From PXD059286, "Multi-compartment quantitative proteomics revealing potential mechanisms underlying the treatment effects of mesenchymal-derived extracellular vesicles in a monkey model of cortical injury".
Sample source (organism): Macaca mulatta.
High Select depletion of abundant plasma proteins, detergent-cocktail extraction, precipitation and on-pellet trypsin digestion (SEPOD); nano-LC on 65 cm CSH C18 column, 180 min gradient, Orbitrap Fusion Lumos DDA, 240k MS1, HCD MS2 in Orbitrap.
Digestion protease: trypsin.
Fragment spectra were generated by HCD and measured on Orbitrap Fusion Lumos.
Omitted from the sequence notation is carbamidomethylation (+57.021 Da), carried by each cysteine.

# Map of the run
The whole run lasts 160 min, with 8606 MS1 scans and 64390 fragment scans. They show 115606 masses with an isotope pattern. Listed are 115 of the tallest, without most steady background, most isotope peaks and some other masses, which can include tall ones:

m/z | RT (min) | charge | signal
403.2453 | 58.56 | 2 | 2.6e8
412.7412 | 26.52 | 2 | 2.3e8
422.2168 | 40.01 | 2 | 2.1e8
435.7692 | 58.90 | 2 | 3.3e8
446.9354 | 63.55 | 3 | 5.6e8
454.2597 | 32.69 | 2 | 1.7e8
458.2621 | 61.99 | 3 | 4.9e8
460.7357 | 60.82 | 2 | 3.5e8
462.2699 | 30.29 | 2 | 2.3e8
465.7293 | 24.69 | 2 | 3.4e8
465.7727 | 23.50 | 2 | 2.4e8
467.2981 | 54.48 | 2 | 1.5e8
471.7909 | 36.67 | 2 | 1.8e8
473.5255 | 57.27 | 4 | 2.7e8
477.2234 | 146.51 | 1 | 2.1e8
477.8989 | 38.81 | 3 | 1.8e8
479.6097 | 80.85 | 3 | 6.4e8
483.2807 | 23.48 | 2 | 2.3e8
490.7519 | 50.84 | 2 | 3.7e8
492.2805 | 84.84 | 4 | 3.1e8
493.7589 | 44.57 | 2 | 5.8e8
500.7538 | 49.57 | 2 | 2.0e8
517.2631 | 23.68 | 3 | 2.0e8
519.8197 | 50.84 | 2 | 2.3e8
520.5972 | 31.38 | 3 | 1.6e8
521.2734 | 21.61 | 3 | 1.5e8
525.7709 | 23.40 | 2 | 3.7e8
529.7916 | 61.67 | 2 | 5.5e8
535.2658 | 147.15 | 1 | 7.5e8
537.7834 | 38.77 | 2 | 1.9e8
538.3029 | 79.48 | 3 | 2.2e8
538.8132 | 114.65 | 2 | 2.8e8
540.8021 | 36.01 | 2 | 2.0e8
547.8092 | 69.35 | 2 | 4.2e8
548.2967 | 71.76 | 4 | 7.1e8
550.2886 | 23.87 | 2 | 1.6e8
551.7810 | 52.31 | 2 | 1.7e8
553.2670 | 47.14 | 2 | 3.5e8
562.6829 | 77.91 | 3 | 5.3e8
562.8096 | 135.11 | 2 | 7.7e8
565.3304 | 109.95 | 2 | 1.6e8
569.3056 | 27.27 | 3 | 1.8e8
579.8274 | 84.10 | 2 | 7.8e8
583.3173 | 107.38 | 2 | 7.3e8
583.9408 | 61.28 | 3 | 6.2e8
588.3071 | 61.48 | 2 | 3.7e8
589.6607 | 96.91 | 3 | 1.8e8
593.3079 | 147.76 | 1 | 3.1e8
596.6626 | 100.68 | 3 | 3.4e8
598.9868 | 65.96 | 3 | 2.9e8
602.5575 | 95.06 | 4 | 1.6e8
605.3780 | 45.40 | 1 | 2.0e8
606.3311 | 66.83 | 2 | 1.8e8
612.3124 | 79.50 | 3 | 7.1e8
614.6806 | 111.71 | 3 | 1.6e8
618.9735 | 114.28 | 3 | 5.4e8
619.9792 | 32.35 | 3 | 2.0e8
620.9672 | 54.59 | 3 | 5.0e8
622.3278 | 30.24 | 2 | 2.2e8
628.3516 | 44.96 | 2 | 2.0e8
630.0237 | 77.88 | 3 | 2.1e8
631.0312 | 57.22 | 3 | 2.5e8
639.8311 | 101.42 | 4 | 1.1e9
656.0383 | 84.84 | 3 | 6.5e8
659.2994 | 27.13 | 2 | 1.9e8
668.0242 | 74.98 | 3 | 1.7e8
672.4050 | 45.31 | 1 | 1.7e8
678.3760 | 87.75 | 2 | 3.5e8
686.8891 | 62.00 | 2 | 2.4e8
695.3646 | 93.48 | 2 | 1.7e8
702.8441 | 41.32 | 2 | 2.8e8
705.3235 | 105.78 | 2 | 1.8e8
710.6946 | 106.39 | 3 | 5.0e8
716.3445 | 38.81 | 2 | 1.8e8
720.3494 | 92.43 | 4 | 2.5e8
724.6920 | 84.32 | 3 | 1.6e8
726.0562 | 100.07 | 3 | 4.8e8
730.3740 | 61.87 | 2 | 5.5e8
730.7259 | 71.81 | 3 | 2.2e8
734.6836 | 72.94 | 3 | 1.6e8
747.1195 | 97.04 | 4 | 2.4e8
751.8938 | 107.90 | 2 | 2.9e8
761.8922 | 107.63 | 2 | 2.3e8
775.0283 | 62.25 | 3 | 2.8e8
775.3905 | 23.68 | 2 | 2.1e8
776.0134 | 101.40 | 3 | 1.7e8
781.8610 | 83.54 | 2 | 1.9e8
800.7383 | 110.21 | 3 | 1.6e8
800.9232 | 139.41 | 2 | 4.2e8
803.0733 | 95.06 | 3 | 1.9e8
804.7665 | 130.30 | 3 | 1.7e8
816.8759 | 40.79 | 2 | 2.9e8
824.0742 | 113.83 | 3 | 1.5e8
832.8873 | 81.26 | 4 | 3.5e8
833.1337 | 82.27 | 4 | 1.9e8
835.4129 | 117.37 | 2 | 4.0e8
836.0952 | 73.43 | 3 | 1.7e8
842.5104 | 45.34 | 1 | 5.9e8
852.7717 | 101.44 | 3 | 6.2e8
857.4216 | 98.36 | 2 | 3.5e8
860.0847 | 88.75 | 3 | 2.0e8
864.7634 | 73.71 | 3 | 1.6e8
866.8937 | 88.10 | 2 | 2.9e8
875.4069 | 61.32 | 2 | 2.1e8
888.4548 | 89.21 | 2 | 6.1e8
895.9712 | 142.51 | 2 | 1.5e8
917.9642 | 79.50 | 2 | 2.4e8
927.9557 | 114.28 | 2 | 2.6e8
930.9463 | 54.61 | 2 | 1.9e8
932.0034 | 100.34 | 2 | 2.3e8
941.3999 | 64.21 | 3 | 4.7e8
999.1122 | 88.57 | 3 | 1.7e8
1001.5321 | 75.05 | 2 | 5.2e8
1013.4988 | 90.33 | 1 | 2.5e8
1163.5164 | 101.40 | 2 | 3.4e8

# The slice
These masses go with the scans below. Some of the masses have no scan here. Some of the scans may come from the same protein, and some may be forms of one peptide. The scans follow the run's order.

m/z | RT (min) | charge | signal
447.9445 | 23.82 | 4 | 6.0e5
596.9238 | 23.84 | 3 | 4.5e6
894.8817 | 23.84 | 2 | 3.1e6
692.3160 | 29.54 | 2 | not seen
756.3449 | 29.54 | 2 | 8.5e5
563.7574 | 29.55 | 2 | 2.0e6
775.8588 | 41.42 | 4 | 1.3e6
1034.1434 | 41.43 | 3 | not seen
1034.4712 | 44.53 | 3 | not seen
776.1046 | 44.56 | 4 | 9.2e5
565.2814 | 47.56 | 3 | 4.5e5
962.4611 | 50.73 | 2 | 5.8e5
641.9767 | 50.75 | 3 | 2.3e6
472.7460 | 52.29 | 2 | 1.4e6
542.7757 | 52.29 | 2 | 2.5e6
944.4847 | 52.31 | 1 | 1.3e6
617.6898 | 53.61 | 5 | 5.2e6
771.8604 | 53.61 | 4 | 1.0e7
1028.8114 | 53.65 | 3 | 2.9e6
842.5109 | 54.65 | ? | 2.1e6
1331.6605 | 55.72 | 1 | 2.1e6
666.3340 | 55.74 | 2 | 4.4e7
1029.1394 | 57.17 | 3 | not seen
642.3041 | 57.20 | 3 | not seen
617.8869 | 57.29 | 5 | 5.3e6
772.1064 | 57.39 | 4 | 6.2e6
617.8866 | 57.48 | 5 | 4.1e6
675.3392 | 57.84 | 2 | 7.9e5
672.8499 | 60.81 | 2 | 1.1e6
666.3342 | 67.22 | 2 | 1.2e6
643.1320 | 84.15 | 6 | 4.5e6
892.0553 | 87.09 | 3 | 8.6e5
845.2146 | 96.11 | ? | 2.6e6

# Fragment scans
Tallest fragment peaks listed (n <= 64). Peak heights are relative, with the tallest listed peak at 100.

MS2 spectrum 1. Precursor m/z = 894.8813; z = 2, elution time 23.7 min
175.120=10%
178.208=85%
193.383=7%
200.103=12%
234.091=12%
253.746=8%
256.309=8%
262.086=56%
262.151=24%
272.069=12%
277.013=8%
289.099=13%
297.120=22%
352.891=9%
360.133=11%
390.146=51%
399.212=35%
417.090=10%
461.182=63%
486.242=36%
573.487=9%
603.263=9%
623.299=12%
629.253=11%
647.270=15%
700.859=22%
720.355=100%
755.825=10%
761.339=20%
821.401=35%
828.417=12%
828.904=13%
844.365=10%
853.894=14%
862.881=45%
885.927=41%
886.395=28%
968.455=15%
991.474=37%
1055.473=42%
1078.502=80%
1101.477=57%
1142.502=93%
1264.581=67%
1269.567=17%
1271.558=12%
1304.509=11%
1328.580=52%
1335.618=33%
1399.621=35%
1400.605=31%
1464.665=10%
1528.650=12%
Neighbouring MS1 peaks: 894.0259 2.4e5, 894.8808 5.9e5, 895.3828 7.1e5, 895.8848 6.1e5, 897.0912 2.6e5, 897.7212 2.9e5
Peptide call: TCQAWSSM(+15.99)TPHSHSR
Probability correct: 0.99
From: Apolipoprotein(a) (LPA, P14417)
Fragment ions: y1 at 175.120, y2 at 262.151, y3 at 399.212, y4 at 486.242, y5 at 623.299, y6 at 720.355, y7 at 821.401, y9 at 1055.473, y10 at 1142.502, y11 at 1328.580, y12 at 1399.621, y14 2+ at 844.365, b2 at 262.086, b3 at 390.146, b4 at 461.182, b5 at 647.270, y9-CH4SO at 991.474, y10-CH4SO at 1078.502, y11-CH4SO at 1264.581, y12-CH4SO at 1335.618, y13-NH3 2+ at 755.825, b5-H2O at 629.253, a2 at 234.091, parent-CH4SO 2+ at 862.881, internal QA at 200.103, internal CQ at 289.099, internal CQA at 360.133

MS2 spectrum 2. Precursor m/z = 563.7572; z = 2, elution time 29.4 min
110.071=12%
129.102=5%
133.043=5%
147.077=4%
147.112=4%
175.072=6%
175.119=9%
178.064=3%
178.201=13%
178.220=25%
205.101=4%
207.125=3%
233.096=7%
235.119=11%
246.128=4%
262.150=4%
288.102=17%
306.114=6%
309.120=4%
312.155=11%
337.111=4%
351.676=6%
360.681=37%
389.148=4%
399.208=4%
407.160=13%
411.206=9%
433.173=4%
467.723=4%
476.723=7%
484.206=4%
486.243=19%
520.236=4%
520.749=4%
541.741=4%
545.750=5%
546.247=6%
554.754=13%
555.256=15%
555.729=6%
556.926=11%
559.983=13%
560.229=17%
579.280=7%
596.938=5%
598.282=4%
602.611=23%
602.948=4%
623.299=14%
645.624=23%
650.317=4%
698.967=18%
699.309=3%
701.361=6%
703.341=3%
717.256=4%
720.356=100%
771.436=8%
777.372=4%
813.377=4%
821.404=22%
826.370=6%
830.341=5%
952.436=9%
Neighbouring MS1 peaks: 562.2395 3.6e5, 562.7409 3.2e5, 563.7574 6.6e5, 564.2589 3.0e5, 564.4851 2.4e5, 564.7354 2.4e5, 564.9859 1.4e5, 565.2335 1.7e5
Against scan 1, the neutral mass is about 662.25 Da lighter. The peaks in common include scan 1's y1, y2, y3, y4, y5, y6 and y7.
Peptide call: SSMTPHSHSR
Probability correct: 0.99
From: Apolipoprotein(a) (LPA, P14417)
Fragment ions: y1 at 175.119, y2 at 262.150, y3 at 399.208, y4 at 486.243, y5 at 623.299, y5 2+ at 312.155, y6 at 720.356, y6 2+ at 360.681, y7 at 821.404, y7 2+ at 411.206, y8 at 952.436, y8 2+ at 476.723, y9 2+ at 520.236, b2 at 175.072, b3 at 306.114, b4 at 407.160, y6-H2O 2+ at 351.676, y8-H2O 2+ at 467.723, b3-H2O at 288.102, b4-H2O at 389.148, a2 at 147.077, parent-H2O 2+ at 554.754, internal MT-CO at 205.101, internal PH-CO at 207.125, internal MT at 233.096, internal PH at 235.119, internal PHSHS at 546.247, H immonium at 110.071, parent-H2O 2+ isotope at 555.256

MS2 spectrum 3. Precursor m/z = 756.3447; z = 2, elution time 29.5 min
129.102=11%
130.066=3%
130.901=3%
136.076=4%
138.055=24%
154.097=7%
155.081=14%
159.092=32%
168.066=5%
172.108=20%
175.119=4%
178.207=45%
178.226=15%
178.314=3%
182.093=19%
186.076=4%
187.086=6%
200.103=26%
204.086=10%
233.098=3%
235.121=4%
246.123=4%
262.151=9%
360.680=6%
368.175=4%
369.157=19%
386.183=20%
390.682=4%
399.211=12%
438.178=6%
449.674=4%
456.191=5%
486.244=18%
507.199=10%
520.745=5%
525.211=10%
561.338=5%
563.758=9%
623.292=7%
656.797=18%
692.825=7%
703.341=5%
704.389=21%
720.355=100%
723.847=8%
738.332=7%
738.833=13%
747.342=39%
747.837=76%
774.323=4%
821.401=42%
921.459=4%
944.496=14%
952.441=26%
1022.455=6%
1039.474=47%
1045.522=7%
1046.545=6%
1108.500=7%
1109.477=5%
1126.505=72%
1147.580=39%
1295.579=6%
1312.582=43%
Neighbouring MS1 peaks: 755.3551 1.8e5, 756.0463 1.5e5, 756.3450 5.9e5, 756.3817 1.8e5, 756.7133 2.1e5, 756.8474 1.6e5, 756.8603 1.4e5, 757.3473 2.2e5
Against scan 2, this peptide measures about 385.17 Da heavier. The two peak together, so the shorter may have broken off the longer in the ion source. The peaks in common include that scan's y1, y2, y3, y4, y6, y6 2+, y7 and y8.
Peptide call: QAWSSMTPHSHSR
Probability correct: 0.99
From: Apolipoprotein(a) (LPA, P14417)
Fragment ions: y1 at 175.119, y2 at 262.151, y3 at 399.211, y4 at 486.244, y6 at 720.355, y6 2+ at 360.680, y7 at 821.401, y8 at 952.441, y9 at 1039.474, y10 at 1126.505, y10 2+ at 563.758, y11 at 1312.582, y11 2+ at 656.797, b2 at 200.103, b3 at 386.183, y9-NH3 at 1022.455, y10-H2O at 1108.500, y10-NH3 at 1109.477, b2-H2O at 182.093, b3-H2O at 368.175, b3-NH3 at 369.157, b4-NH3 at 456.191, b7-H2O at 774.323, a2 at 172.108, parent-H2O 2+ at 747.342, parent-NH3 2+ at 747.837, internal MT at 233.098, internal PH at 235.121, W immonium at 159.092

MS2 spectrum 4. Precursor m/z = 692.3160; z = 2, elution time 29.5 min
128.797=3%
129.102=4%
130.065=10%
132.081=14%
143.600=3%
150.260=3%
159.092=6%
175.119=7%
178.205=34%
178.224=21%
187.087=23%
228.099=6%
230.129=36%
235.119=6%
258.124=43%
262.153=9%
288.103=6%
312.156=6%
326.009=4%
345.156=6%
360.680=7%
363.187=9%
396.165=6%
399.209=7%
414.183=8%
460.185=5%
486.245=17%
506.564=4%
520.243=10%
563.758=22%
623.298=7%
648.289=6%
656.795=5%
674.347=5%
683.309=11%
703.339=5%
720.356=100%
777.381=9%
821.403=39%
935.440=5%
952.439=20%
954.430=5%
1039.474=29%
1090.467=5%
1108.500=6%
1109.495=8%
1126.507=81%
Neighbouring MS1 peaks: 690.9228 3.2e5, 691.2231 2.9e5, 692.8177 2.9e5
Against scan 3, this peptide measures about 128.06 Da lighter. Shared peaks include that scan's y6, y6 2+, y7, y8, y9, y10, y10 2+ and y11 2+. Moved by the same mass: scan 3's b3 to 258.124 (b2 here).
Peptide call: AWSSMTPHSHSR
Probability correct: 0.99
From: Apolipoprotein(a) (LPA, P14417)
Fragment ions: y1 at 175.119, y2 at 262.153, y3 at 399.209, y4 at 486.245, y5 at 623.298, y6 at 720.356, y6 2+ at 360.680, y7 at 821.403, y8 at 952.439, y9 at 1039.474, y9 2+ at 520.243, y10 at 1126.507, y10 2+ at 563.758, y11 2+ at 656.795, b2 at 258.124, b3 at 345.156, y10-H2O at 1108.500, y10-NH3 at 1109.495, y11-NH3 2+ at 648.289, b4-H2O at 414.183, a2 at 230.129, parent-H2O 2+ at 683.309, internal PH at 235.119, W immonium at 159.092

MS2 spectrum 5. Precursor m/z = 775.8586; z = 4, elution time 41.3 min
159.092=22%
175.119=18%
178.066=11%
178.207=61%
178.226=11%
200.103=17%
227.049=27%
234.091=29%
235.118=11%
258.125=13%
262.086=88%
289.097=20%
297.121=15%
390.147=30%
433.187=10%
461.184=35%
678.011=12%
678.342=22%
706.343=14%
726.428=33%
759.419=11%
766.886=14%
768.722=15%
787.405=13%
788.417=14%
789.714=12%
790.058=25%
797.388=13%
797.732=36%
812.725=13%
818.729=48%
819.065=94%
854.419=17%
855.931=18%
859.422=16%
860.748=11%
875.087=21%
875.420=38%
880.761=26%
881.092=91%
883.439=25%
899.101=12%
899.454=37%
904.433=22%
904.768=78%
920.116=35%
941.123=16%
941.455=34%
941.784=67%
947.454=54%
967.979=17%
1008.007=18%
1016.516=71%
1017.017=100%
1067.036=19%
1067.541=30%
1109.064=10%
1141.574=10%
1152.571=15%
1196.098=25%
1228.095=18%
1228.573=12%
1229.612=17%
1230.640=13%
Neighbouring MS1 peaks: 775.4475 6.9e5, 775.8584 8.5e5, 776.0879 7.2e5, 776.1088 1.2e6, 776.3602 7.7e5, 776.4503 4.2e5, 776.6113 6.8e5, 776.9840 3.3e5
Relative to scan 1, this peptide measures about 1311.66 Da heavier. The peaks in common include scan 1's b2, b3, b4 and y1.
Peptide call: TCQAWSSM(+15.99)TPHSHSRTPENYPNGGLIR
Probability correct: 0.99
From: Apolipoprotein(a) (LPA, P14417)
Fragment ions: y1 at 175.119, y7 at 726.428, y11 at 1229.612, y14 2+ at 787.405, y15 2+ at 855.931, y16 2+ at 899.454, y17 2+ at 967.979, y18 2+ at 1016.516, y18 3+ at 678.011, y19 2+ at 1067.036, y21 3+ at 789.714, y22 3+ at 818.729, y23 3+ at 880.761, y24 3+ at 904.433, b2 at 262.086, b3 at 390.147, b4 at 461.184, y18-NH3 2+ at 1008.007, a2 at 234.091, a4 at 433.187, W immonium at 159.092, y18 3+ isotope at 678.342, y22 3+ isotope at 819.065, y18 2+ isotope at 1017.017, y19 2+ isotope at 1067.541

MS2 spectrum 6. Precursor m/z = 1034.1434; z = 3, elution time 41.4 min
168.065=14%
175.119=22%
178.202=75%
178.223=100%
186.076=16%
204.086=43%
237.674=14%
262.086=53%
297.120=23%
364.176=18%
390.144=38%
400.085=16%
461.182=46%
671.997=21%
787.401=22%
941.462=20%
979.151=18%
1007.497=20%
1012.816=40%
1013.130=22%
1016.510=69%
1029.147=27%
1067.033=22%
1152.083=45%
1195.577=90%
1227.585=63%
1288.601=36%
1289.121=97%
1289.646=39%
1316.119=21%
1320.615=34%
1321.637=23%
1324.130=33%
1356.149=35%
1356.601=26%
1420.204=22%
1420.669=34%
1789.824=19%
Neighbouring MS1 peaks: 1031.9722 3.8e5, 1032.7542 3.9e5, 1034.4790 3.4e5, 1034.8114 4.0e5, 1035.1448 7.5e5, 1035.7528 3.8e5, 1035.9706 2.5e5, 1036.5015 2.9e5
The same neutral mass as scan 5, in a different charge state and at about the same time. Shared peaks include scan 5's b2, b3, b4, y1, y14 2+, y18 2+ and y19 2+.
Peptide call: TCQAWSSM(+15.99)TPHSHSRTPENYPNGGLIR
Probability correct: 0.90
From: Apolipoprotein(a) (LPA, P14417)
Fragment ions: y1 at 175.119, y14 2+ at 787.401, y18 2+ at 1016.510, y19 2+ at 1067.033, y22 2+ at 1227.585, y23 2+ at 1320.615, y24 2+ at 1356.149, b2 at 262.086, b3 at 390.144, b4 at 461.182, y18-H2O 2+ at 1007.497, y22-CH4SO 2+ at 1195.577, parent-CH4SO 3+ at 1012.816

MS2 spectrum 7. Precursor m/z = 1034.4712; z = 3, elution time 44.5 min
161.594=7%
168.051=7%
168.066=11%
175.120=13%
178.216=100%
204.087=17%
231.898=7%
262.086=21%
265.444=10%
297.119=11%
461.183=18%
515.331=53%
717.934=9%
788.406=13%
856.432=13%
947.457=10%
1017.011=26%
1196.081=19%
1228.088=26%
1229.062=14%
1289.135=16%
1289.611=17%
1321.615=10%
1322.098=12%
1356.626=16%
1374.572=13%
Compared with scan 6, this peptide measures about 0.98 Da heavier. Recurring here: scan 6's b2, b4 and y1. Moved by the same mass, divided by the ion's charge: scan 6's y18 2+ to 1017.011, y22 2+ to 1228.088, y24 2+ to 1356.626.
Peptide call: TCQAWSSM(+15.99)TPHSHSRTPENYPN(+0.98)GGLIR
Probability correct: 0.90
From: Apolipoprotein(a) (LPA, P14417)
Fragment ions: y1 at 175.120, y5 at 515.331, y15 2+ at 856.432, y18 2+ at 1017.011, y22 2+ at 1228.088, y24 2+ at 1356.626, b2 at 262.086, b4 at 461.183, y22-CH4SO 2+ at 1196.081

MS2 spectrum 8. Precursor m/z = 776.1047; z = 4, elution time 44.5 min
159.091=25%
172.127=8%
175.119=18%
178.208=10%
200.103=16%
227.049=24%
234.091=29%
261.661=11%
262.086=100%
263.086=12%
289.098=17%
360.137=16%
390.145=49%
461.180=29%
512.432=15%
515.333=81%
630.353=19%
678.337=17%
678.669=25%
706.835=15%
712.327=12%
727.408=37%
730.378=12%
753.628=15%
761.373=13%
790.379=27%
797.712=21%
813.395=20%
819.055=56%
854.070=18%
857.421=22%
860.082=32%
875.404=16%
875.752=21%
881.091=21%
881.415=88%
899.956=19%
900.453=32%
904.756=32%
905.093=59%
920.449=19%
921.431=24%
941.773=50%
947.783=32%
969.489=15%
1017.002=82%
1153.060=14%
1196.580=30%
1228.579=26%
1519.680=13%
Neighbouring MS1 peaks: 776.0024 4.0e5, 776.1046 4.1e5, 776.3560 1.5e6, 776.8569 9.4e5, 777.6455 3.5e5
The same neutral mass as scan 7, in a different charge state and at about the same time. Recurring here: that scan's b2, b4, y1, y5 and y18 2+.
Peptide call: TCQAWSSM(+15.99)TPHSHSRTPENYPN(+0.98)GGLIR
Probability correct: 0.60
Lower-ranked matches: TCQAW(+15.99)SSMTPHSHSRTPENYPN(+0.98)GGLIR (0.30)
The fragments leave the site open.
From: Apolipoprotein(a) (LPA, P14417)
Fragment ions for the first candidate: y1 at 175.119, y5 at 515.333, y6 at 630.353, y7 at 727.408, y16 2+ at 899.956, y18 2+ at 1017.002, y18 3+ at 678.337, y22 3+ at 819.055, y23 3+ at 881.091, y24 3+ at 904.756, b2 at 262.086, b3 at 390.145, b4 at 461.180, a2 at 234.091, internal QA at 200.103, internal CQ at 289.098, internal CQA at 360.137, W immonium at 159.091, y18 3+ isotope at 678.669, y16 2+ isotope at 900.453, y24 3+ isotope at 905.093

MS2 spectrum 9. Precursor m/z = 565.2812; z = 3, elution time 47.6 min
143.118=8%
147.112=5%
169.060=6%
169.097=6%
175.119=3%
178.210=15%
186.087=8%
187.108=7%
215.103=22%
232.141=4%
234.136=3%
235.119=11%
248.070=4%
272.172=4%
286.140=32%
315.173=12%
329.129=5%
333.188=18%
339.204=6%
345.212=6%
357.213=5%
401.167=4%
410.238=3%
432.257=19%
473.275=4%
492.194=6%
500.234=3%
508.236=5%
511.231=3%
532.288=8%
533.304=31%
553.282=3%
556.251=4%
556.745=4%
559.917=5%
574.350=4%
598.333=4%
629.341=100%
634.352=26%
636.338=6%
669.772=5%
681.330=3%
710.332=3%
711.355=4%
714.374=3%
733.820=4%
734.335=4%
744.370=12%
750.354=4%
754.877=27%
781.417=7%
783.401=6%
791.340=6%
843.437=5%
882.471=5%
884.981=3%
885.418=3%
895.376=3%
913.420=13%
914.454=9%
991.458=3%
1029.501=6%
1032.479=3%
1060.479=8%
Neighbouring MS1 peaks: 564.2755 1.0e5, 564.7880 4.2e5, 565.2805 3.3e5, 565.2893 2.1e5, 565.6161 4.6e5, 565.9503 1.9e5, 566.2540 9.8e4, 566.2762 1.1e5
Peptide call: GQSYRGTYFTTVTGR
Probability correct: 0.99
From: Apolipoprotein(a) (LPA, P14417)
Fragment ions: y1 at 175.119, y2 at 232.141, y3 at 333.188, y4 at 432.257, y5 at 533.304, y6 at 634.352, y7 at 781.417, y12 2+ at 711.355, y13 2+ at 754.877, b2 at 186.087, b7 at 750.354, b8 at 913.420, b9 at 1060.479, b12 2+ at 681.330, y3-H2O at 315.173, b2-NH3 at 169.060, a8 at 885.418

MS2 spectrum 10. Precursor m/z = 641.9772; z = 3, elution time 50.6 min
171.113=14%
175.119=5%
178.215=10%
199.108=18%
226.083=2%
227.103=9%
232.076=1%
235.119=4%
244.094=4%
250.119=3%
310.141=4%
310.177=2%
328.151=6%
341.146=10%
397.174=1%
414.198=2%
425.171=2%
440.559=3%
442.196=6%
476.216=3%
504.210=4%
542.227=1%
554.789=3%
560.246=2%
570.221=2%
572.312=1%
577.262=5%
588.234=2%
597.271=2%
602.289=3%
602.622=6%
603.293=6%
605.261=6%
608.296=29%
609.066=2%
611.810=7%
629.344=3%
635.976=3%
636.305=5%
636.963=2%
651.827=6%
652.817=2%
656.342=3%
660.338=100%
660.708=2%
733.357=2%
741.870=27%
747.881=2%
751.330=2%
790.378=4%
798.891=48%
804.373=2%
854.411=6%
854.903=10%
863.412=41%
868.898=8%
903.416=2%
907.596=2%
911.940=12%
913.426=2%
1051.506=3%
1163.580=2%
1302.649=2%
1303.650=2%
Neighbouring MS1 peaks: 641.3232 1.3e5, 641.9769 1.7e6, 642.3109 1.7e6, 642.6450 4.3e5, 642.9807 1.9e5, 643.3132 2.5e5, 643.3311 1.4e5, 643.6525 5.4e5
Peptide call: TPENYPNGGLIRNYCR
Probability correct: 0.99
From: Apolipoprotein(a) (LPA, P14417)
Fragment ions: y1 at 175.119, y9 2+ at 554.789, y10 2+ at 611.810, y11 2+ at 660.338, y12 2+ at 741.870, y13 2+ at 798.891, y14 2+ at 863.412, y15 2+ at 911.940, y15 3+ at 608.296, b2 at 199.108, b3 at 328.151, b4 at 442.196, b5 at 605.261, y5-NH3 at 751.330, y10-NH3 2+ at 603.293, y11-NH3 at 1302.649, y11-NH3 2+ at 651.827, y12-NH3 2+ at 733.357, y13-NH3 2+ at 790.378, y14-H2O 2+ at 854.411, y14-NH3 2+ at 854.903, b3-H2O at 310.141, b4-NH3 at 425.171, b5-NH3 at 588.234, a2 at 171.113, a4 at 414.198, a5 at 577.262, parent-H2O 3+ at 635.976, parent-NH3 3+ at 636.305, internal EN-H2O at 226.083, internal PE at 227.103, internal EN at 244.094, internal PEN at 341.146, internal PENY at 504.210, y11-NH3 isotope at 1303.650

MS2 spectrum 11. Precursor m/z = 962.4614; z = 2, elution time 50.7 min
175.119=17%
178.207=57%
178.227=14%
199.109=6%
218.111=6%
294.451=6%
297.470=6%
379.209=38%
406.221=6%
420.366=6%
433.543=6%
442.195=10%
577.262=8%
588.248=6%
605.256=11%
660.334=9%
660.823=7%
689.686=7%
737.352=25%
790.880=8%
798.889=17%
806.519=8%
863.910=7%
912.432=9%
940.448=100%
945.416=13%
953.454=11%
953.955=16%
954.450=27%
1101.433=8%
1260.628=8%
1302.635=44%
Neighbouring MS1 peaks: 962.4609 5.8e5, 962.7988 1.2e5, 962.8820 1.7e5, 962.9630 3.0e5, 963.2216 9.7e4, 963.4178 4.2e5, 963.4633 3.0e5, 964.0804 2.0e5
Same neutral mass as scan 10, at another charge and at about the same time. Recurring here: that scan's b2, b4, b5, y1, y11 2+ and y13 2+.
Peptide call: TPENYPNGGLIRNYCR
Probability correct: 0.90
From: Apolipoprotein(a) (LPA, P14417)
Fragment ions: y1 at 175.119, y11 2+ at 660.334, y13 2+ at 798.889, b2 at 199.109, b4 at 442.195, b5 at 605.256, y11-NH3 at 1302.635, a5 at 577.262, parent-H2O 2+ at 953.454, parent-NH3 2+ at 953.955, parent-NH3 2+ isotope at 954.450

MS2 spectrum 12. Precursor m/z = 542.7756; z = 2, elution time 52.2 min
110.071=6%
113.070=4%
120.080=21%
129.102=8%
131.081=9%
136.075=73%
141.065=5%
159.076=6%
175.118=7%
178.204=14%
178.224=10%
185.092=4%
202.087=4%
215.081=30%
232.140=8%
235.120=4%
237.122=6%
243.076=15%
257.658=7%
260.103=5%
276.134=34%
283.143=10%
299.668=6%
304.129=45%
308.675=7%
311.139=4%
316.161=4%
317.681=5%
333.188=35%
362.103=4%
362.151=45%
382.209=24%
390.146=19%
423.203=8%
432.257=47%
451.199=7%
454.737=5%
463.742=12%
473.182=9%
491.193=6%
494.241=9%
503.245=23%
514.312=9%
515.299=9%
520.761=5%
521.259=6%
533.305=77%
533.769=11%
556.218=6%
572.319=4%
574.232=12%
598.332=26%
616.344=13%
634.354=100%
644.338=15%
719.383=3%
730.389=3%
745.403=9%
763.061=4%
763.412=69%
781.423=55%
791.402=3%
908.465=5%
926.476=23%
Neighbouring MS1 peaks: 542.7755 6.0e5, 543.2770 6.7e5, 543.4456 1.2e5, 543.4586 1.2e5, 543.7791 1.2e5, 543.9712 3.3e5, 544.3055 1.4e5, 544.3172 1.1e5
Against scan 9, this peptide measures about 609.29 Da lighter. Shared peaks include scan 9's y1, y2, y3, y4 and y5.
Peptide call: GTYFT(-18.01)TVTGR
Probability correct: 0.70
From: Apolipoprotein(a) (LPA, P14417), if the peptide is right
Fragment ions: y1 at 175.118, y2 at 232.140, y3 at 333.188, y4 at 432.257, y5 at 533.305, y6 at 616.344, y6 2+ at 308.675, y7 at 763.412, y7 2+ at 382.209, y8 at 926.476, y8 2+ at 463.742, b2 at 159.076, y3-NH3 at 316.161, y5-H2O at 515.299, y6-H2O at 598.332, y6-H2O 2+ at 299.668, y7-H2O at 745.403, y8-H2O at 908.465, y8-H2O 2+ at 454.737, b2-H2O at 141.065, b3-H2O at 304.129, b4-H2O at 451.199, a2 at 131.081, parent-H2O 2+ at 533.769, internal T(-18.01)T at 185.092, internal YF-CO at 283.143, internal YF at 311.139, F immonium at 120.080, Y immonium at 136.075

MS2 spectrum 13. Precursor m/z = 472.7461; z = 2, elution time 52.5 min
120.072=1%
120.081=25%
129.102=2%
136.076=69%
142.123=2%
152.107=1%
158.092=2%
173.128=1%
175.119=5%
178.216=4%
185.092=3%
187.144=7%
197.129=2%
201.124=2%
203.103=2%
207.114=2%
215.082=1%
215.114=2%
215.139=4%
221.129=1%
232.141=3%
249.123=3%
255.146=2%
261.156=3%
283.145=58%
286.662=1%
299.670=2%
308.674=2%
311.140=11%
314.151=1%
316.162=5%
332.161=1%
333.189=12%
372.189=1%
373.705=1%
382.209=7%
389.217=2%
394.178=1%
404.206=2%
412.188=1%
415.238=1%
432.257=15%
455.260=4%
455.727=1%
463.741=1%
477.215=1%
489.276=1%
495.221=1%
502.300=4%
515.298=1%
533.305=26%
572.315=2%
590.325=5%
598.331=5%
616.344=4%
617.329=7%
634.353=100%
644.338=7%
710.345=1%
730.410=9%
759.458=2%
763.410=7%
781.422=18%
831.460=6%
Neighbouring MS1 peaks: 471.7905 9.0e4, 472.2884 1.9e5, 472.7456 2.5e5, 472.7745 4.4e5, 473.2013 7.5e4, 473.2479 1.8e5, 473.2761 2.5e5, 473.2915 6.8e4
Relative to scan 9, the neutral mass is about 749.34 Da lighter. The peaks in common include that scan's y1, y2, y3, y4, y5, y6 and y7. Shifted by that mass: scan 9's b9 to 311.140 (b2 here).
Peptide call: YFTTVTGR
Probability correct: 0.99
From: Apolipoprotein(a) (LPA, P14417)
Fragment ions: y1 at 175.119, y2 at 232.141, y3 at 333.189, y4 at 432.257, y5 at 533.305, y6 at 634.353, y7 at 781.422, b2 at 311.140, b3 at 412.188, y1-NH3 at 158.092, y2-NH3 at 215.114, y3-NH3 at 316.162, y5-H2O at 515.298, y6-H2O at 616.344, y6-NH3 at 617.329, y6-H2O 2+ at 308.674, y7-H2O at 763.410, y7-H2O 2+ at 382.209, b3-H2O at 394.178, b4-H2O at 495.221, a2 at 283.145, parent-H2O 2+ at 463.741, internal TV-CO at 173.128, internal TT-H2O at 185.092, internal TV at 201.124, internal TT at 203.103, internal FT-CO at 221.129, internal FT at 249.123, F immonium at 120.081, Y immonium at 136.076

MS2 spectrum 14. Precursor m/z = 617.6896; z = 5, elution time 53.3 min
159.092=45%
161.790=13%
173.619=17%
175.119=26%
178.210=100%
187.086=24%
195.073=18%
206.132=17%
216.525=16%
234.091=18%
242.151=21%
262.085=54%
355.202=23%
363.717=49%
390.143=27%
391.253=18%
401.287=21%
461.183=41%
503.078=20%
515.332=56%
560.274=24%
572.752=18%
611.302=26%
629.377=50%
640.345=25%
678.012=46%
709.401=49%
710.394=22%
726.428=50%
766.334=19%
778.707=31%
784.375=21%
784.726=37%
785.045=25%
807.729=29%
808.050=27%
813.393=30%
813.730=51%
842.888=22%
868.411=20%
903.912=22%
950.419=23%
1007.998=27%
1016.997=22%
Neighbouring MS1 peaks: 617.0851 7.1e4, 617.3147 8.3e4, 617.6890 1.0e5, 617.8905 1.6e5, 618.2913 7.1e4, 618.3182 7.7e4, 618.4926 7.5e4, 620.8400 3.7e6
Relative to scan 5, the neutral mass is about 15.99 Da lighter. Recurring here: that scan's b2, b3, b4, y1, y7 and y18 3+. Moved by the same mass, divided by the ion's charge: scan 5's y21 3+ to 784.375, y22 3+ to 813.393.
Peptide call: TCQAWSSMTPHSHSRTPENYPNGGLIR
Probability correct: 0.90
From: Apolipoprotein(a) (LPA, P14417)
Fragment ions: y1 at 175.119, y3 at 401.287, y5 at 515.332, y6 at 629.377, y7 at 726.428, y7 2+ at 363.717, y18 3+ at 678.012, y21 3+ at 784.375, y22 3+ at 813.393, b2 at 262.085, b3 at 390.143, b4 at 461.183, y7-NH3 at 709.401, y7-NH3 2+ at 355.202, y18-NH3 2+ at 1007.998, a2 at 234.091, W immonium at 159.092, y22 3+ isotope at 813.730

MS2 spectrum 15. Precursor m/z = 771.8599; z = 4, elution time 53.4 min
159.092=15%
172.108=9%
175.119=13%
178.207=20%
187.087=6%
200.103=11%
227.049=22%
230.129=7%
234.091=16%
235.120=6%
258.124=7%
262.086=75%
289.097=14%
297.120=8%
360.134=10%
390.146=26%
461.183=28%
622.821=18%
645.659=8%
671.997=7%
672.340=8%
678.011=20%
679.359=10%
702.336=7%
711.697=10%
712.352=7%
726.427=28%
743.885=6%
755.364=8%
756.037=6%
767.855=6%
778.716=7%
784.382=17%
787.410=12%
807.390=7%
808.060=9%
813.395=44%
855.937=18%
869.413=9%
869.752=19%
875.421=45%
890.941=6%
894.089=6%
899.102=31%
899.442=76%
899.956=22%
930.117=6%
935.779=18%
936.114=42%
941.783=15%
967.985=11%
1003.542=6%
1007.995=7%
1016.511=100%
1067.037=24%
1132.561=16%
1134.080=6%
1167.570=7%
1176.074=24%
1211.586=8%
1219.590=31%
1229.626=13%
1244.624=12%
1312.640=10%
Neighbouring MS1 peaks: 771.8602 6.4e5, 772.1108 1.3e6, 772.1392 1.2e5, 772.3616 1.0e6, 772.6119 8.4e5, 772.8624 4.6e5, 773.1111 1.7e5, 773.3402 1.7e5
The same neutral mass as scan 14, in a different charge state and at about the same time. The peaks in common include that scan's b2, b3, b4, y1, y7, y18 3+, y21 3+ and y22 3+.
Peptide call: TCQAWSSMTPHSHSRTPENYPNGGLIR
Probability correct: 0.99
From: Apolipoprotein(a) (LPA, P14417)
Fragment ions: y1 at 175.119, y7 at 726.427, y9 at 1003.542, y11 at 1229.626, y13 2+ at 743.885, y14 2+ at 787.410, y15 2+ at 855.937, y17 2+ at 967.985, y17 3+ at 645.659, y18 2+ at 1016.511, y18 3+ at 678.011, y19 2+ at 1067.037, y19 3+ at 711.697, y20 3+ at 755.364, y21 2+ at 1176.074, y21 3+ at 784.382, y22 2+ at 1219.590, y22 3+ at 813.395, y23 2+ at 1312.640, y23 3+ at 875.421, y24 3+ at 899.102, y25 3+ at 941.783, b2 at 262.086, b3 at 390.146, b4 at 461.183, y16-NH3 2+ at 890.941, y18-NH3 2+ at 1007.995, y21-NH3 2+ at 1167.570, a2 at 234.091, internal QA-CO at 172.108, internal QA at 200.103, internal AW-CO at 230.129, internal PH at 235.120, internal AW at 258.124, internal CQ at 289.097, internal CQA at 360.134, W immonium at 159.092, y24 3+ isotope at 899.442

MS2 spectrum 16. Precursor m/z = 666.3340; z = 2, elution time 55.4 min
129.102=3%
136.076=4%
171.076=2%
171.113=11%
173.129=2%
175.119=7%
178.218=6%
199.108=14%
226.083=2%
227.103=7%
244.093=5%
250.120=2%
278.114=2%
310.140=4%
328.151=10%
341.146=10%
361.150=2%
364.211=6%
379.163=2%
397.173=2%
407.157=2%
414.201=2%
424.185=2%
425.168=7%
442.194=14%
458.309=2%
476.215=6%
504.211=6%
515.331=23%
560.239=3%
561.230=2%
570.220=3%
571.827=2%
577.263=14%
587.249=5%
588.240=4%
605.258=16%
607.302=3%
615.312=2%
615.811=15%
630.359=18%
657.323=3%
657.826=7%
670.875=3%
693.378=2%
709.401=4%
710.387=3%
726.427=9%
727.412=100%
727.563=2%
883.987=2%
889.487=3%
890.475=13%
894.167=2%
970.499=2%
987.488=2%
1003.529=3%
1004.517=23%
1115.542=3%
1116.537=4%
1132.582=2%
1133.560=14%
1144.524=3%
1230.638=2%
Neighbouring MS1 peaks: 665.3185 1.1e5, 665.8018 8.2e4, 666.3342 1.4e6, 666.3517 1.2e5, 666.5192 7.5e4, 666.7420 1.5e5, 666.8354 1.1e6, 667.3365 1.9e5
Relative to scan 11, this peptide measures about 592.25 Da lighter. Recurring here: scan 11's b2, b4, b5 and y1. Moved by the same mass, divided by the ion's charge: scan 11's y11 2+ to 364.211 (y7 2+ here).
Peptide call: TPENYPN(+0.98)GGLIR
Probability correct: 0.99
From: Apolipoprotein(a) (LPA, P14417)
Fragment ions: y1 at 175.119, y4 at 458.309, y5 at 515.331, y6 at 630.359, y7 at 727.412, y7 2+ at 364.211, y8 at 890.475, y9 at 1004.517, y10 at 1133.560, y11 2+ at 615.811, b2 at 199.108, b3 at 328.151, b4 at 442.194, b5 at 605.258, y7-NH3 at 710.387, y9-NH3 at 987.488, y10-H2O at 1115.542, y10-NH3 at 1116.537, y11-NH3 2+ at 607.302, b3-H2O at 310.140, b4-H2O at 424.185, b4-NH3 at 425.168, b5-H2O at 587.249, a2 at 171.113, a4 at 414.201, a5 at 577.263, parent-H2O 2+ at 657.323, parent-NH3 2+ at 657.826, internal EN-H2O at 226.083, internal PE at 227.103, internal EN at 244.093, internal NY-CO at 250.120, internal NY at 278.114, internal PEN at 341.146, internal ENY at 407.157, internal PENY at 504.211, Y immonium at 136.076

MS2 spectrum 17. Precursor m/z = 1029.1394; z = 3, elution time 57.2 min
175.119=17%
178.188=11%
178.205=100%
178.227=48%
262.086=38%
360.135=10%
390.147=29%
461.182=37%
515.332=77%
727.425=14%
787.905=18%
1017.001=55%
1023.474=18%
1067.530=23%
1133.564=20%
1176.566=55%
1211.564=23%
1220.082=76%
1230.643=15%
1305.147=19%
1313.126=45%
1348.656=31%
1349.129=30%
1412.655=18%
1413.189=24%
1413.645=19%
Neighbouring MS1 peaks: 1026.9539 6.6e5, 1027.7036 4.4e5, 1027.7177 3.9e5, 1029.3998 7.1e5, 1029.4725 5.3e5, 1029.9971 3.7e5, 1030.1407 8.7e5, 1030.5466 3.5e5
Compared with scan 14, the neutral mass is about 0.98 Da heavier. Shared peaks include that scan's b2, b3, b4, y1 and y5.
Peptide call: TCQAWSSMTPHSHSRTPENYPN(+0.98)GGLIR
Probability correct: 0.90
From: Apolipoprotein(a) (LPA, P14417)
Fragment ions: y1 at 175.119, y5 at 515.332, y10 at 1133.564, y14 2+ at 787.905, y18 2+ at 1017.001, y19 2+ at 1067.530, y21 2+ at 1176.566, y22 2+ at 1220.082, y23 2+ at 1313.126, y24 2+ at 1348.656, y25 2+ at 1412.655, b2 at 262.086, b3 at 390.147, b4 at 461.182, y22-NH3 2+ at 1211.564, parent-NH3 3+ at 1023.474, internal CQA at 360.135

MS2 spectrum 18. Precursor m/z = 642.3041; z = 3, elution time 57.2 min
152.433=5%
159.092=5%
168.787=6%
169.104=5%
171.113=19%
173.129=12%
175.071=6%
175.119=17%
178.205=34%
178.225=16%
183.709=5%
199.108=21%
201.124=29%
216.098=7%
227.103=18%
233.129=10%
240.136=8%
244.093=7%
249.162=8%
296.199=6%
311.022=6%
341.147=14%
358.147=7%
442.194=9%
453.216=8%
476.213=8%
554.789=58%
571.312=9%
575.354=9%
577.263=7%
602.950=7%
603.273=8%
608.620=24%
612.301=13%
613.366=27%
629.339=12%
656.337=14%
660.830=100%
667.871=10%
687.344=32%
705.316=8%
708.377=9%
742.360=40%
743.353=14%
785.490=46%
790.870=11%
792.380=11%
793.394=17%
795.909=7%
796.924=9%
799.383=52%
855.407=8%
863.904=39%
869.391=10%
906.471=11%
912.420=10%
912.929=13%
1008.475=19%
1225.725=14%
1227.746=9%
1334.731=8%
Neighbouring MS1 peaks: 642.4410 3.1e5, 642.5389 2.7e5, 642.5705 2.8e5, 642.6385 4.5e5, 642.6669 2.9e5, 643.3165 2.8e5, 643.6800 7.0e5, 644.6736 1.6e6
Relative to scan 10, this peptide measures about 0.98 Da heavier. The peaks in common include scan 10's b2, b4, y1 and y9 2+. Shifted by that mass, divided by the ion's charge: scan 10's y10 2+ to 612.301, y11 2+ to 660.830, y12 2+ to 742.360, y13 2+ to 799.383, y14 2+ to 863.904.
Peptide call: TPENYPN(+0.98)GGLIRNYCR
Probability correct: 0.98
From: Apolipoprotein(a) (LPA, P14417)
Fragment ions: y1 at 175.119, y9 2+ at 554.789, y10 2+ at 612.301, y11 2+ at 660.830, y12 2+ at 742.360, y13 2+ at 799.383, y14 2+ at 863.904, y15 3+ at 608.620, b2 at 199.108, b4 at 442.194, y13-NH3 2+ at 790.870, a2 at 171.113, internal PEN at 341.147

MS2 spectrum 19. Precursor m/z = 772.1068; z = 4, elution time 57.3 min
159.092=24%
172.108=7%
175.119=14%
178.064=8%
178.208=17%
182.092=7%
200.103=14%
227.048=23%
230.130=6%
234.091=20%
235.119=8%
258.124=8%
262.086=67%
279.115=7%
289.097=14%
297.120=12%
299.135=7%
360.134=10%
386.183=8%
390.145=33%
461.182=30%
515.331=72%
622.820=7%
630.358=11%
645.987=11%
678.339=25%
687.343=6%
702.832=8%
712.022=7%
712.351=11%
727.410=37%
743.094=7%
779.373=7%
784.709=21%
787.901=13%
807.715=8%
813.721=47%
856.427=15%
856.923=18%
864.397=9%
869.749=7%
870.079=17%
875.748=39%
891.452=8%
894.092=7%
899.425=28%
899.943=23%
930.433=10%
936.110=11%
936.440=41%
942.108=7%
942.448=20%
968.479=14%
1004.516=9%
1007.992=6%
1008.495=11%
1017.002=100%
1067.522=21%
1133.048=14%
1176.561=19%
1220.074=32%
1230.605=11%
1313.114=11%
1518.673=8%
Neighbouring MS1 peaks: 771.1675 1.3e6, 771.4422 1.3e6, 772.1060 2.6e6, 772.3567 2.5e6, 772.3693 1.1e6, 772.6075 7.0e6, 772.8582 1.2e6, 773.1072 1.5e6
Same neutral mass as scan 17, in a different charge state and at about the same time. The peaks in common include that scan's y1, y5, y14 2+, y18 2+, y19 2+, y21 2+, y22 2+ and y23 2+.
Peptide call: TCQAWSSMTPHSHSRTPENYPN(+0.98)GGLIR
Probability correct: 0.99
From: Apolipoprotein(a) (LPA, P14417)
Fragment ions: y1 at 175.119, y5 at 515.331, y6 at 630.358, y7 at 727.410, y9 at 1004.516, y11 at 1230.605, y14 2+ at 787.901, y15 2+ at 856.427, y16 2+ at 899.943, y17 2+ at 968.479, y17 3+ at 645.987, y18 2+ at 1017.002, y18 3+ at 678.339, y19 2+ at 1067.522, y19 3+ at 712.022, y20 2+ at 1133.048, y21 2+ at 1176.561, y21 3+ at 784.709, y22 2+ at 1220.074, y22 3+ at 813.721, y23 2+ at 1313.114, y23 3+ at 875.748, y24 3+ at 899.425, y25 3+ at 942.108, b2 at 262.086, b3 at 390.145, b4 at 461.182, y18-H2O 2+ at 1007.992, y18-NH3 2+ at 1008.495, a2 at 234.091, internal QA-CO at 172.108, internal QA at 200.103, internal AW-CO at 230.130, internal PH at 235.119, internal AW at 258.124, internal CQ at 289.097, internal CQA at 360.134, internal QAW at 386.183, W immonium at 159.092, y19 3+ isotope at 712.351, y15 2+ isotope at 856.923, y25 3+ isotope at 942.448

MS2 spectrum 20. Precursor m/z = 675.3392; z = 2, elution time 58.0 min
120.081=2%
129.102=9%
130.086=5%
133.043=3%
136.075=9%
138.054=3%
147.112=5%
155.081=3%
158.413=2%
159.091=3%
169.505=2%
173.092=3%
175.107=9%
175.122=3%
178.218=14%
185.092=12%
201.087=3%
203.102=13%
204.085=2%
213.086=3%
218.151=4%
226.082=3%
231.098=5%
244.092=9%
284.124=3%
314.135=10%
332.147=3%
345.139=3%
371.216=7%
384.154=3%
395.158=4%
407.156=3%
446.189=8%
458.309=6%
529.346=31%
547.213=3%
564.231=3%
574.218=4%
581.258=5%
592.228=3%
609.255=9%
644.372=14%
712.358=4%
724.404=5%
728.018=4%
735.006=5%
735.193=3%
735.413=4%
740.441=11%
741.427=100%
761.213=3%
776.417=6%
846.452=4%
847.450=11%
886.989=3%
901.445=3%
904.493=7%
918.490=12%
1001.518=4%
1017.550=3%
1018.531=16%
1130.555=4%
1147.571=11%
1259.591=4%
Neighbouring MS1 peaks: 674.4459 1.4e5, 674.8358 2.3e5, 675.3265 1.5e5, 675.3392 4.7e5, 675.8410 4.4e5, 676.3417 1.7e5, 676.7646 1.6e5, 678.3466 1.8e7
Peptide call: TTENYPN(+0.98)AGLIR
Probability correct: 0.99
From: a variant or close relative of Apolipoprotein(a) (LPA, P14417)
Fragment ions: y1 at 175.122, y4 at 458.309, y5 at 529.346, y6 at 644.372, y7 at 741.427, y7 2+ at 371.216, y8 at 904.493, y9 at 1018.531, y10 at 1147.571, b2 at 203.102, b3 at 332.147, b4 at 446.189, b5 at 609.255, y7-NH3 at 724.404, y9-NH3 at 1001.518, y10-NH3 at 1130.555, b2-H2O at 185.092, b3-H2O at 314.135, b5-NH3 at 592.228, a2 at 175.107, a5 at 581.258, internal PN(+0.98) at 213.086, internal EN-H2O at 226.082, internal TE at 231.098, internal EN at 244.092, internal PN(+0.98)A at 284.124, internal TEN at 345.139, internal ENY at 407.156, Y immonium at 136.075

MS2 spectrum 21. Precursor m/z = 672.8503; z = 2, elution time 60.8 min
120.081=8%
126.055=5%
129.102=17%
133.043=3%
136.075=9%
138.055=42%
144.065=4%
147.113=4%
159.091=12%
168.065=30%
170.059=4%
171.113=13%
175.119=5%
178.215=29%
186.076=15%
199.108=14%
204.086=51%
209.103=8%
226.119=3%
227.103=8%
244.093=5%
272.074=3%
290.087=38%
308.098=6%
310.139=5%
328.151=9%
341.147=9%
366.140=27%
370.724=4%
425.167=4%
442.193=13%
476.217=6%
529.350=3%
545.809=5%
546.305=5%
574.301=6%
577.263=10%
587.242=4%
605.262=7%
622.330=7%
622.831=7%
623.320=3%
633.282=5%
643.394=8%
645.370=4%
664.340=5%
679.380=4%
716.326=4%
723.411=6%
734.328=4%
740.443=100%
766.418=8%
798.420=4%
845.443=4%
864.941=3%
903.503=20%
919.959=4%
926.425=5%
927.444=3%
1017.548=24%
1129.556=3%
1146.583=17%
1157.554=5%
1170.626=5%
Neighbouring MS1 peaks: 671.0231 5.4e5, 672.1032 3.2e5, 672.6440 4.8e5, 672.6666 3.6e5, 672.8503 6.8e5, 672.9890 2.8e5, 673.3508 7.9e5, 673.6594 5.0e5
Peptide call: unidentified

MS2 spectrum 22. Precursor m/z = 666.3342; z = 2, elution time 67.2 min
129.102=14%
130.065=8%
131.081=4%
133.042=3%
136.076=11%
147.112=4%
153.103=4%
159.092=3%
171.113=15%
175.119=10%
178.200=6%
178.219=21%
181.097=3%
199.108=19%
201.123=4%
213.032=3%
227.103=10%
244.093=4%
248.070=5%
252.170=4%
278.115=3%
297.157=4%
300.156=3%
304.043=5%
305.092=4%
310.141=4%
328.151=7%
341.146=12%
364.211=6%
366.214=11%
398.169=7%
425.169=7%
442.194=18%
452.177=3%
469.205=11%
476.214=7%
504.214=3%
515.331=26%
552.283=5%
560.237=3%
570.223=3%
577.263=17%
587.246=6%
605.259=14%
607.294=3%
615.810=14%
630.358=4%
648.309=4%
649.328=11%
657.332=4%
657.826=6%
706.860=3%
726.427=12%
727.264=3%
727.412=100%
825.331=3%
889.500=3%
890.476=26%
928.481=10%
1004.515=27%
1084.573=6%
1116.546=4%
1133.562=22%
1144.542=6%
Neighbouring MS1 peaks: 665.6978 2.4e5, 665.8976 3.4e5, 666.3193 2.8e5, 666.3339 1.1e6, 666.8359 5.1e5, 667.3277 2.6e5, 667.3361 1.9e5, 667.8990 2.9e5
Same precursor as scan 16, but 12 min later. Shared peaks include scan 16's y5, y6, y7, y7 2+, y8, y9, y10 and y11 2+.
Peptide call: TPENYPN(+0.98)GGLIR
Probability correct: 0.99
From: Apolipoprotein(a) (LPA, P14417)
Fragment ions: y1 at 175.119, y5 at 515.331, y6 at 630.358, y7 at 727.412, y7 2+ at 364.211, y8 at 890.476, y9 at 1004.515, y10 at 1133.562, y11 2+ at 615.810, b2 at 199.108, b3 at 328.151, b4 at 442.194, b5 at 605.259, y11-NH3 2+ at 607.294, b2-H2O at 181.097, b3-H2O at 310.141, b4-NH3 at 425.169, b5-H2O at 587.246, a2 at 171.113, a3 at 300.156, a5 at 577.263, parent-H2O 2+ at 657.332, parent-NH3 2+ at 657.826, internal PE at 227.103, internal EN at 244.093, internal NY at 278.115, internal PEN at 341.146, Y immonium at 136.076

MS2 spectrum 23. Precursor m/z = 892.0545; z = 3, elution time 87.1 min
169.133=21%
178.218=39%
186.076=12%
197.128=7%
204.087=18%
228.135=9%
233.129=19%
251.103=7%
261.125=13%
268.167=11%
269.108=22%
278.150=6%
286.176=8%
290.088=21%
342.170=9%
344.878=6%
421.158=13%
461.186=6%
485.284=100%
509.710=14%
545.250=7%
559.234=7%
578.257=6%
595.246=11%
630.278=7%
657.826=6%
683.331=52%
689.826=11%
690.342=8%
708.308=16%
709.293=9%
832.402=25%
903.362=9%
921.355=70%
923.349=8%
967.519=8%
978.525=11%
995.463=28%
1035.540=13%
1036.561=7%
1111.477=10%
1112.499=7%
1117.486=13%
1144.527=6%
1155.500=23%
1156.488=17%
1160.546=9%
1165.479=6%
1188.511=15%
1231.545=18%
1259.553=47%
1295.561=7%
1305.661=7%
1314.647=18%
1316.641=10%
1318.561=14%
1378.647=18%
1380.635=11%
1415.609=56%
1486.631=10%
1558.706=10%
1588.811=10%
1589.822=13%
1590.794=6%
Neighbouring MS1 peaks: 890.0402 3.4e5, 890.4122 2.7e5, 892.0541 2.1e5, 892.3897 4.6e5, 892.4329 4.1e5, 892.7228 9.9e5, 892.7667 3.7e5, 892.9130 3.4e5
Peptide call: NYCRN(+0.98)PDPVAAPYCYTMDPNVR
Probability correct: 0.45
Lower-ranked matches: N(+0.98)YCRNPDPVAAPYCYTMDPNVR (0.40)
The fragments leave the site open.
From: Apolipoprotein(a) (LPA, P14417)
Fragment ions for the first candidate: y4 at 485.284, y7 at 832.402, y8 at 995.463, y9 at 1155.500, y9 2+ at 578.257, y10 at 1318.561, y11 at 1415.609, y11 2+ at 708.308, y12 at 1486.631, b7 at 921.355, b7 2+ at 461.186, b8 2+ at 509.710, b9 at 1117.486, b9 2+ at 559.234, b10 at 1188.511, b11 at 1259.553, b11 2+ at 630.278, internal PV-CO at 169.133, internal PV at 197.128, internal PY-CO at 233.129, internal PY at 261.125, internal PVA at 268.167, internal PYC at 421.158

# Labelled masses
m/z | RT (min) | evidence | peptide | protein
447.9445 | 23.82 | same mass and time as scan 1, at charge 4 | TCQAWSSM(+15.99)TPHSHSR | LPA
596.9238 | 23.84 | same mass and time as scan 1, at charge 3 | TCQAWSSM(+15.99)TPHSHSR | LPA
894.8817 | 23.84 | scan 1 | TCQAWSSM(+15.99)TPHSHSR | LPA
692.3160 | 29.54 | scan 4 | AWSSMTPHSHSR | LPA
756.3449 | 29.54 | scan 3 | QAWSSMTPHSHSR | LPA
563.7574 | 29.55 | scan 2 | SSMTPHSHSR | LPA
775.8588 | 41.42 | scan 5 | TCQAWSSM(+15.99)TPHSHSRTPENYPNGGLIR | LPA
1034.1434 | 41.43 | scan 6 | TCQAWSSM(+15.99)TPHSHSRTPENYPNGGLIR | LPA
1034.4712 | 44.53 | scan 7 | TCQAWSSM(+15.99)TPHSHSRTPENYPN(+0.98)GGLIR | LPA
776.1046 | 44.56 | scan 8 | TCQAWSSM(+15.99)TPHSHSRTPENYPN(+0.98)GGLIR (site uncertain) | LPA
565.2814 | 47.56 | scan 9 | GQSYRGTYFTTVTGR | LPA
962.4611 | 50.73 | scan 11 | TPENYPNGGLIRNYCR | LPA
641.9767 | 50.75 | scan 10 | TPENYPNGGLIRNYCR | LPA
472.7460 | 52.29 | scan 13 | YFTTVTGR | LPA
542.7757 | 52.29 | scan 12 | GTYFT(-18.01)TVTGR (uncertain) | LPA, if the peptide is right
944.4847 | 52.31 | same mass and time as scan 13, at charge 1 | YFTTVTGR | LPA
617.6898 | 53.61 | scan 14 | TCQAWSSMTPHSHSRTPENYPNGGLIR | LPA
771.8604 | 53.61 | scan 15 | TCQAWSSMTPHSHSRTPENYPNGGLIR | LPA
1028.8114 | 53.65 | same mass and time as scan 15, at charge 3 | TCQAWSSMTPHSHSRTPENYPNGGLIR | LPA
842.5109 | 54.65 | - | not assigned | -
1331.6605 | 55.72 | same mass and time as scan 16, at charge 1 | TPENYPN(+0.98)GGLIR | LPA
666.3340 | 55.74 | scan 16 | TPENYPN(+0.98)GGLIR | LPA
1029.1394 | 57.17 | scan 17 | TCQAWSSMTPHSHSRTPENYPN(+0.98)GGLIR | LPA
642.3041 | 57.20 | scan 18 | TPENYPN(+0.98)GGLIRNYCR | LPA
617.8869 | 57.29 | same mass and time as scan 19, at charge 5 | TCQAWSSMTPHSHSRTPENYPN(+0.98)GGLIR | LPA
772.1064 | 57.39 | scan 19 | TCQAWSSMTPHSHSRTPENYPN(+0.98)GGLIR | LPA
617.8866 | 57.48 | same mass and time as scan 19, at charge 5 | TCQAWSSMTPHSHSRTPENYPN(+0.98)GGLIR | LPA
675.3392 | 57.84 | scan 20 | TTENYPN(+0.98)AGLIR | a variant or close relative of LPA
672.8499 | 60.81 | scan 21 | not assigned | -
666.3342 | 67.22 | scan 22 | TPENYPN(+0.98)GGLIR | LPA
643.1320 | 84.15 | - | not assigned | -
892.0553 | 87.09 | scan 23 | NYCRN(+0.98)PDPVAAPYCYTMDPNVR (site uncertain) | LPA
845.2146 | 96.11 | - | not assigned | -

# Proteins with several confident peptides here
- Scans 1, 2, 3, 4, 5, 6, 7, 8, 9, 10, 11, 13, 14, 15, 16, 17, 18, 19, 20, 22 and 23: 11 peptides of Apolipoprotein(a) (LPA, P14417) or of its close relatives. Scan 12 may belong here too.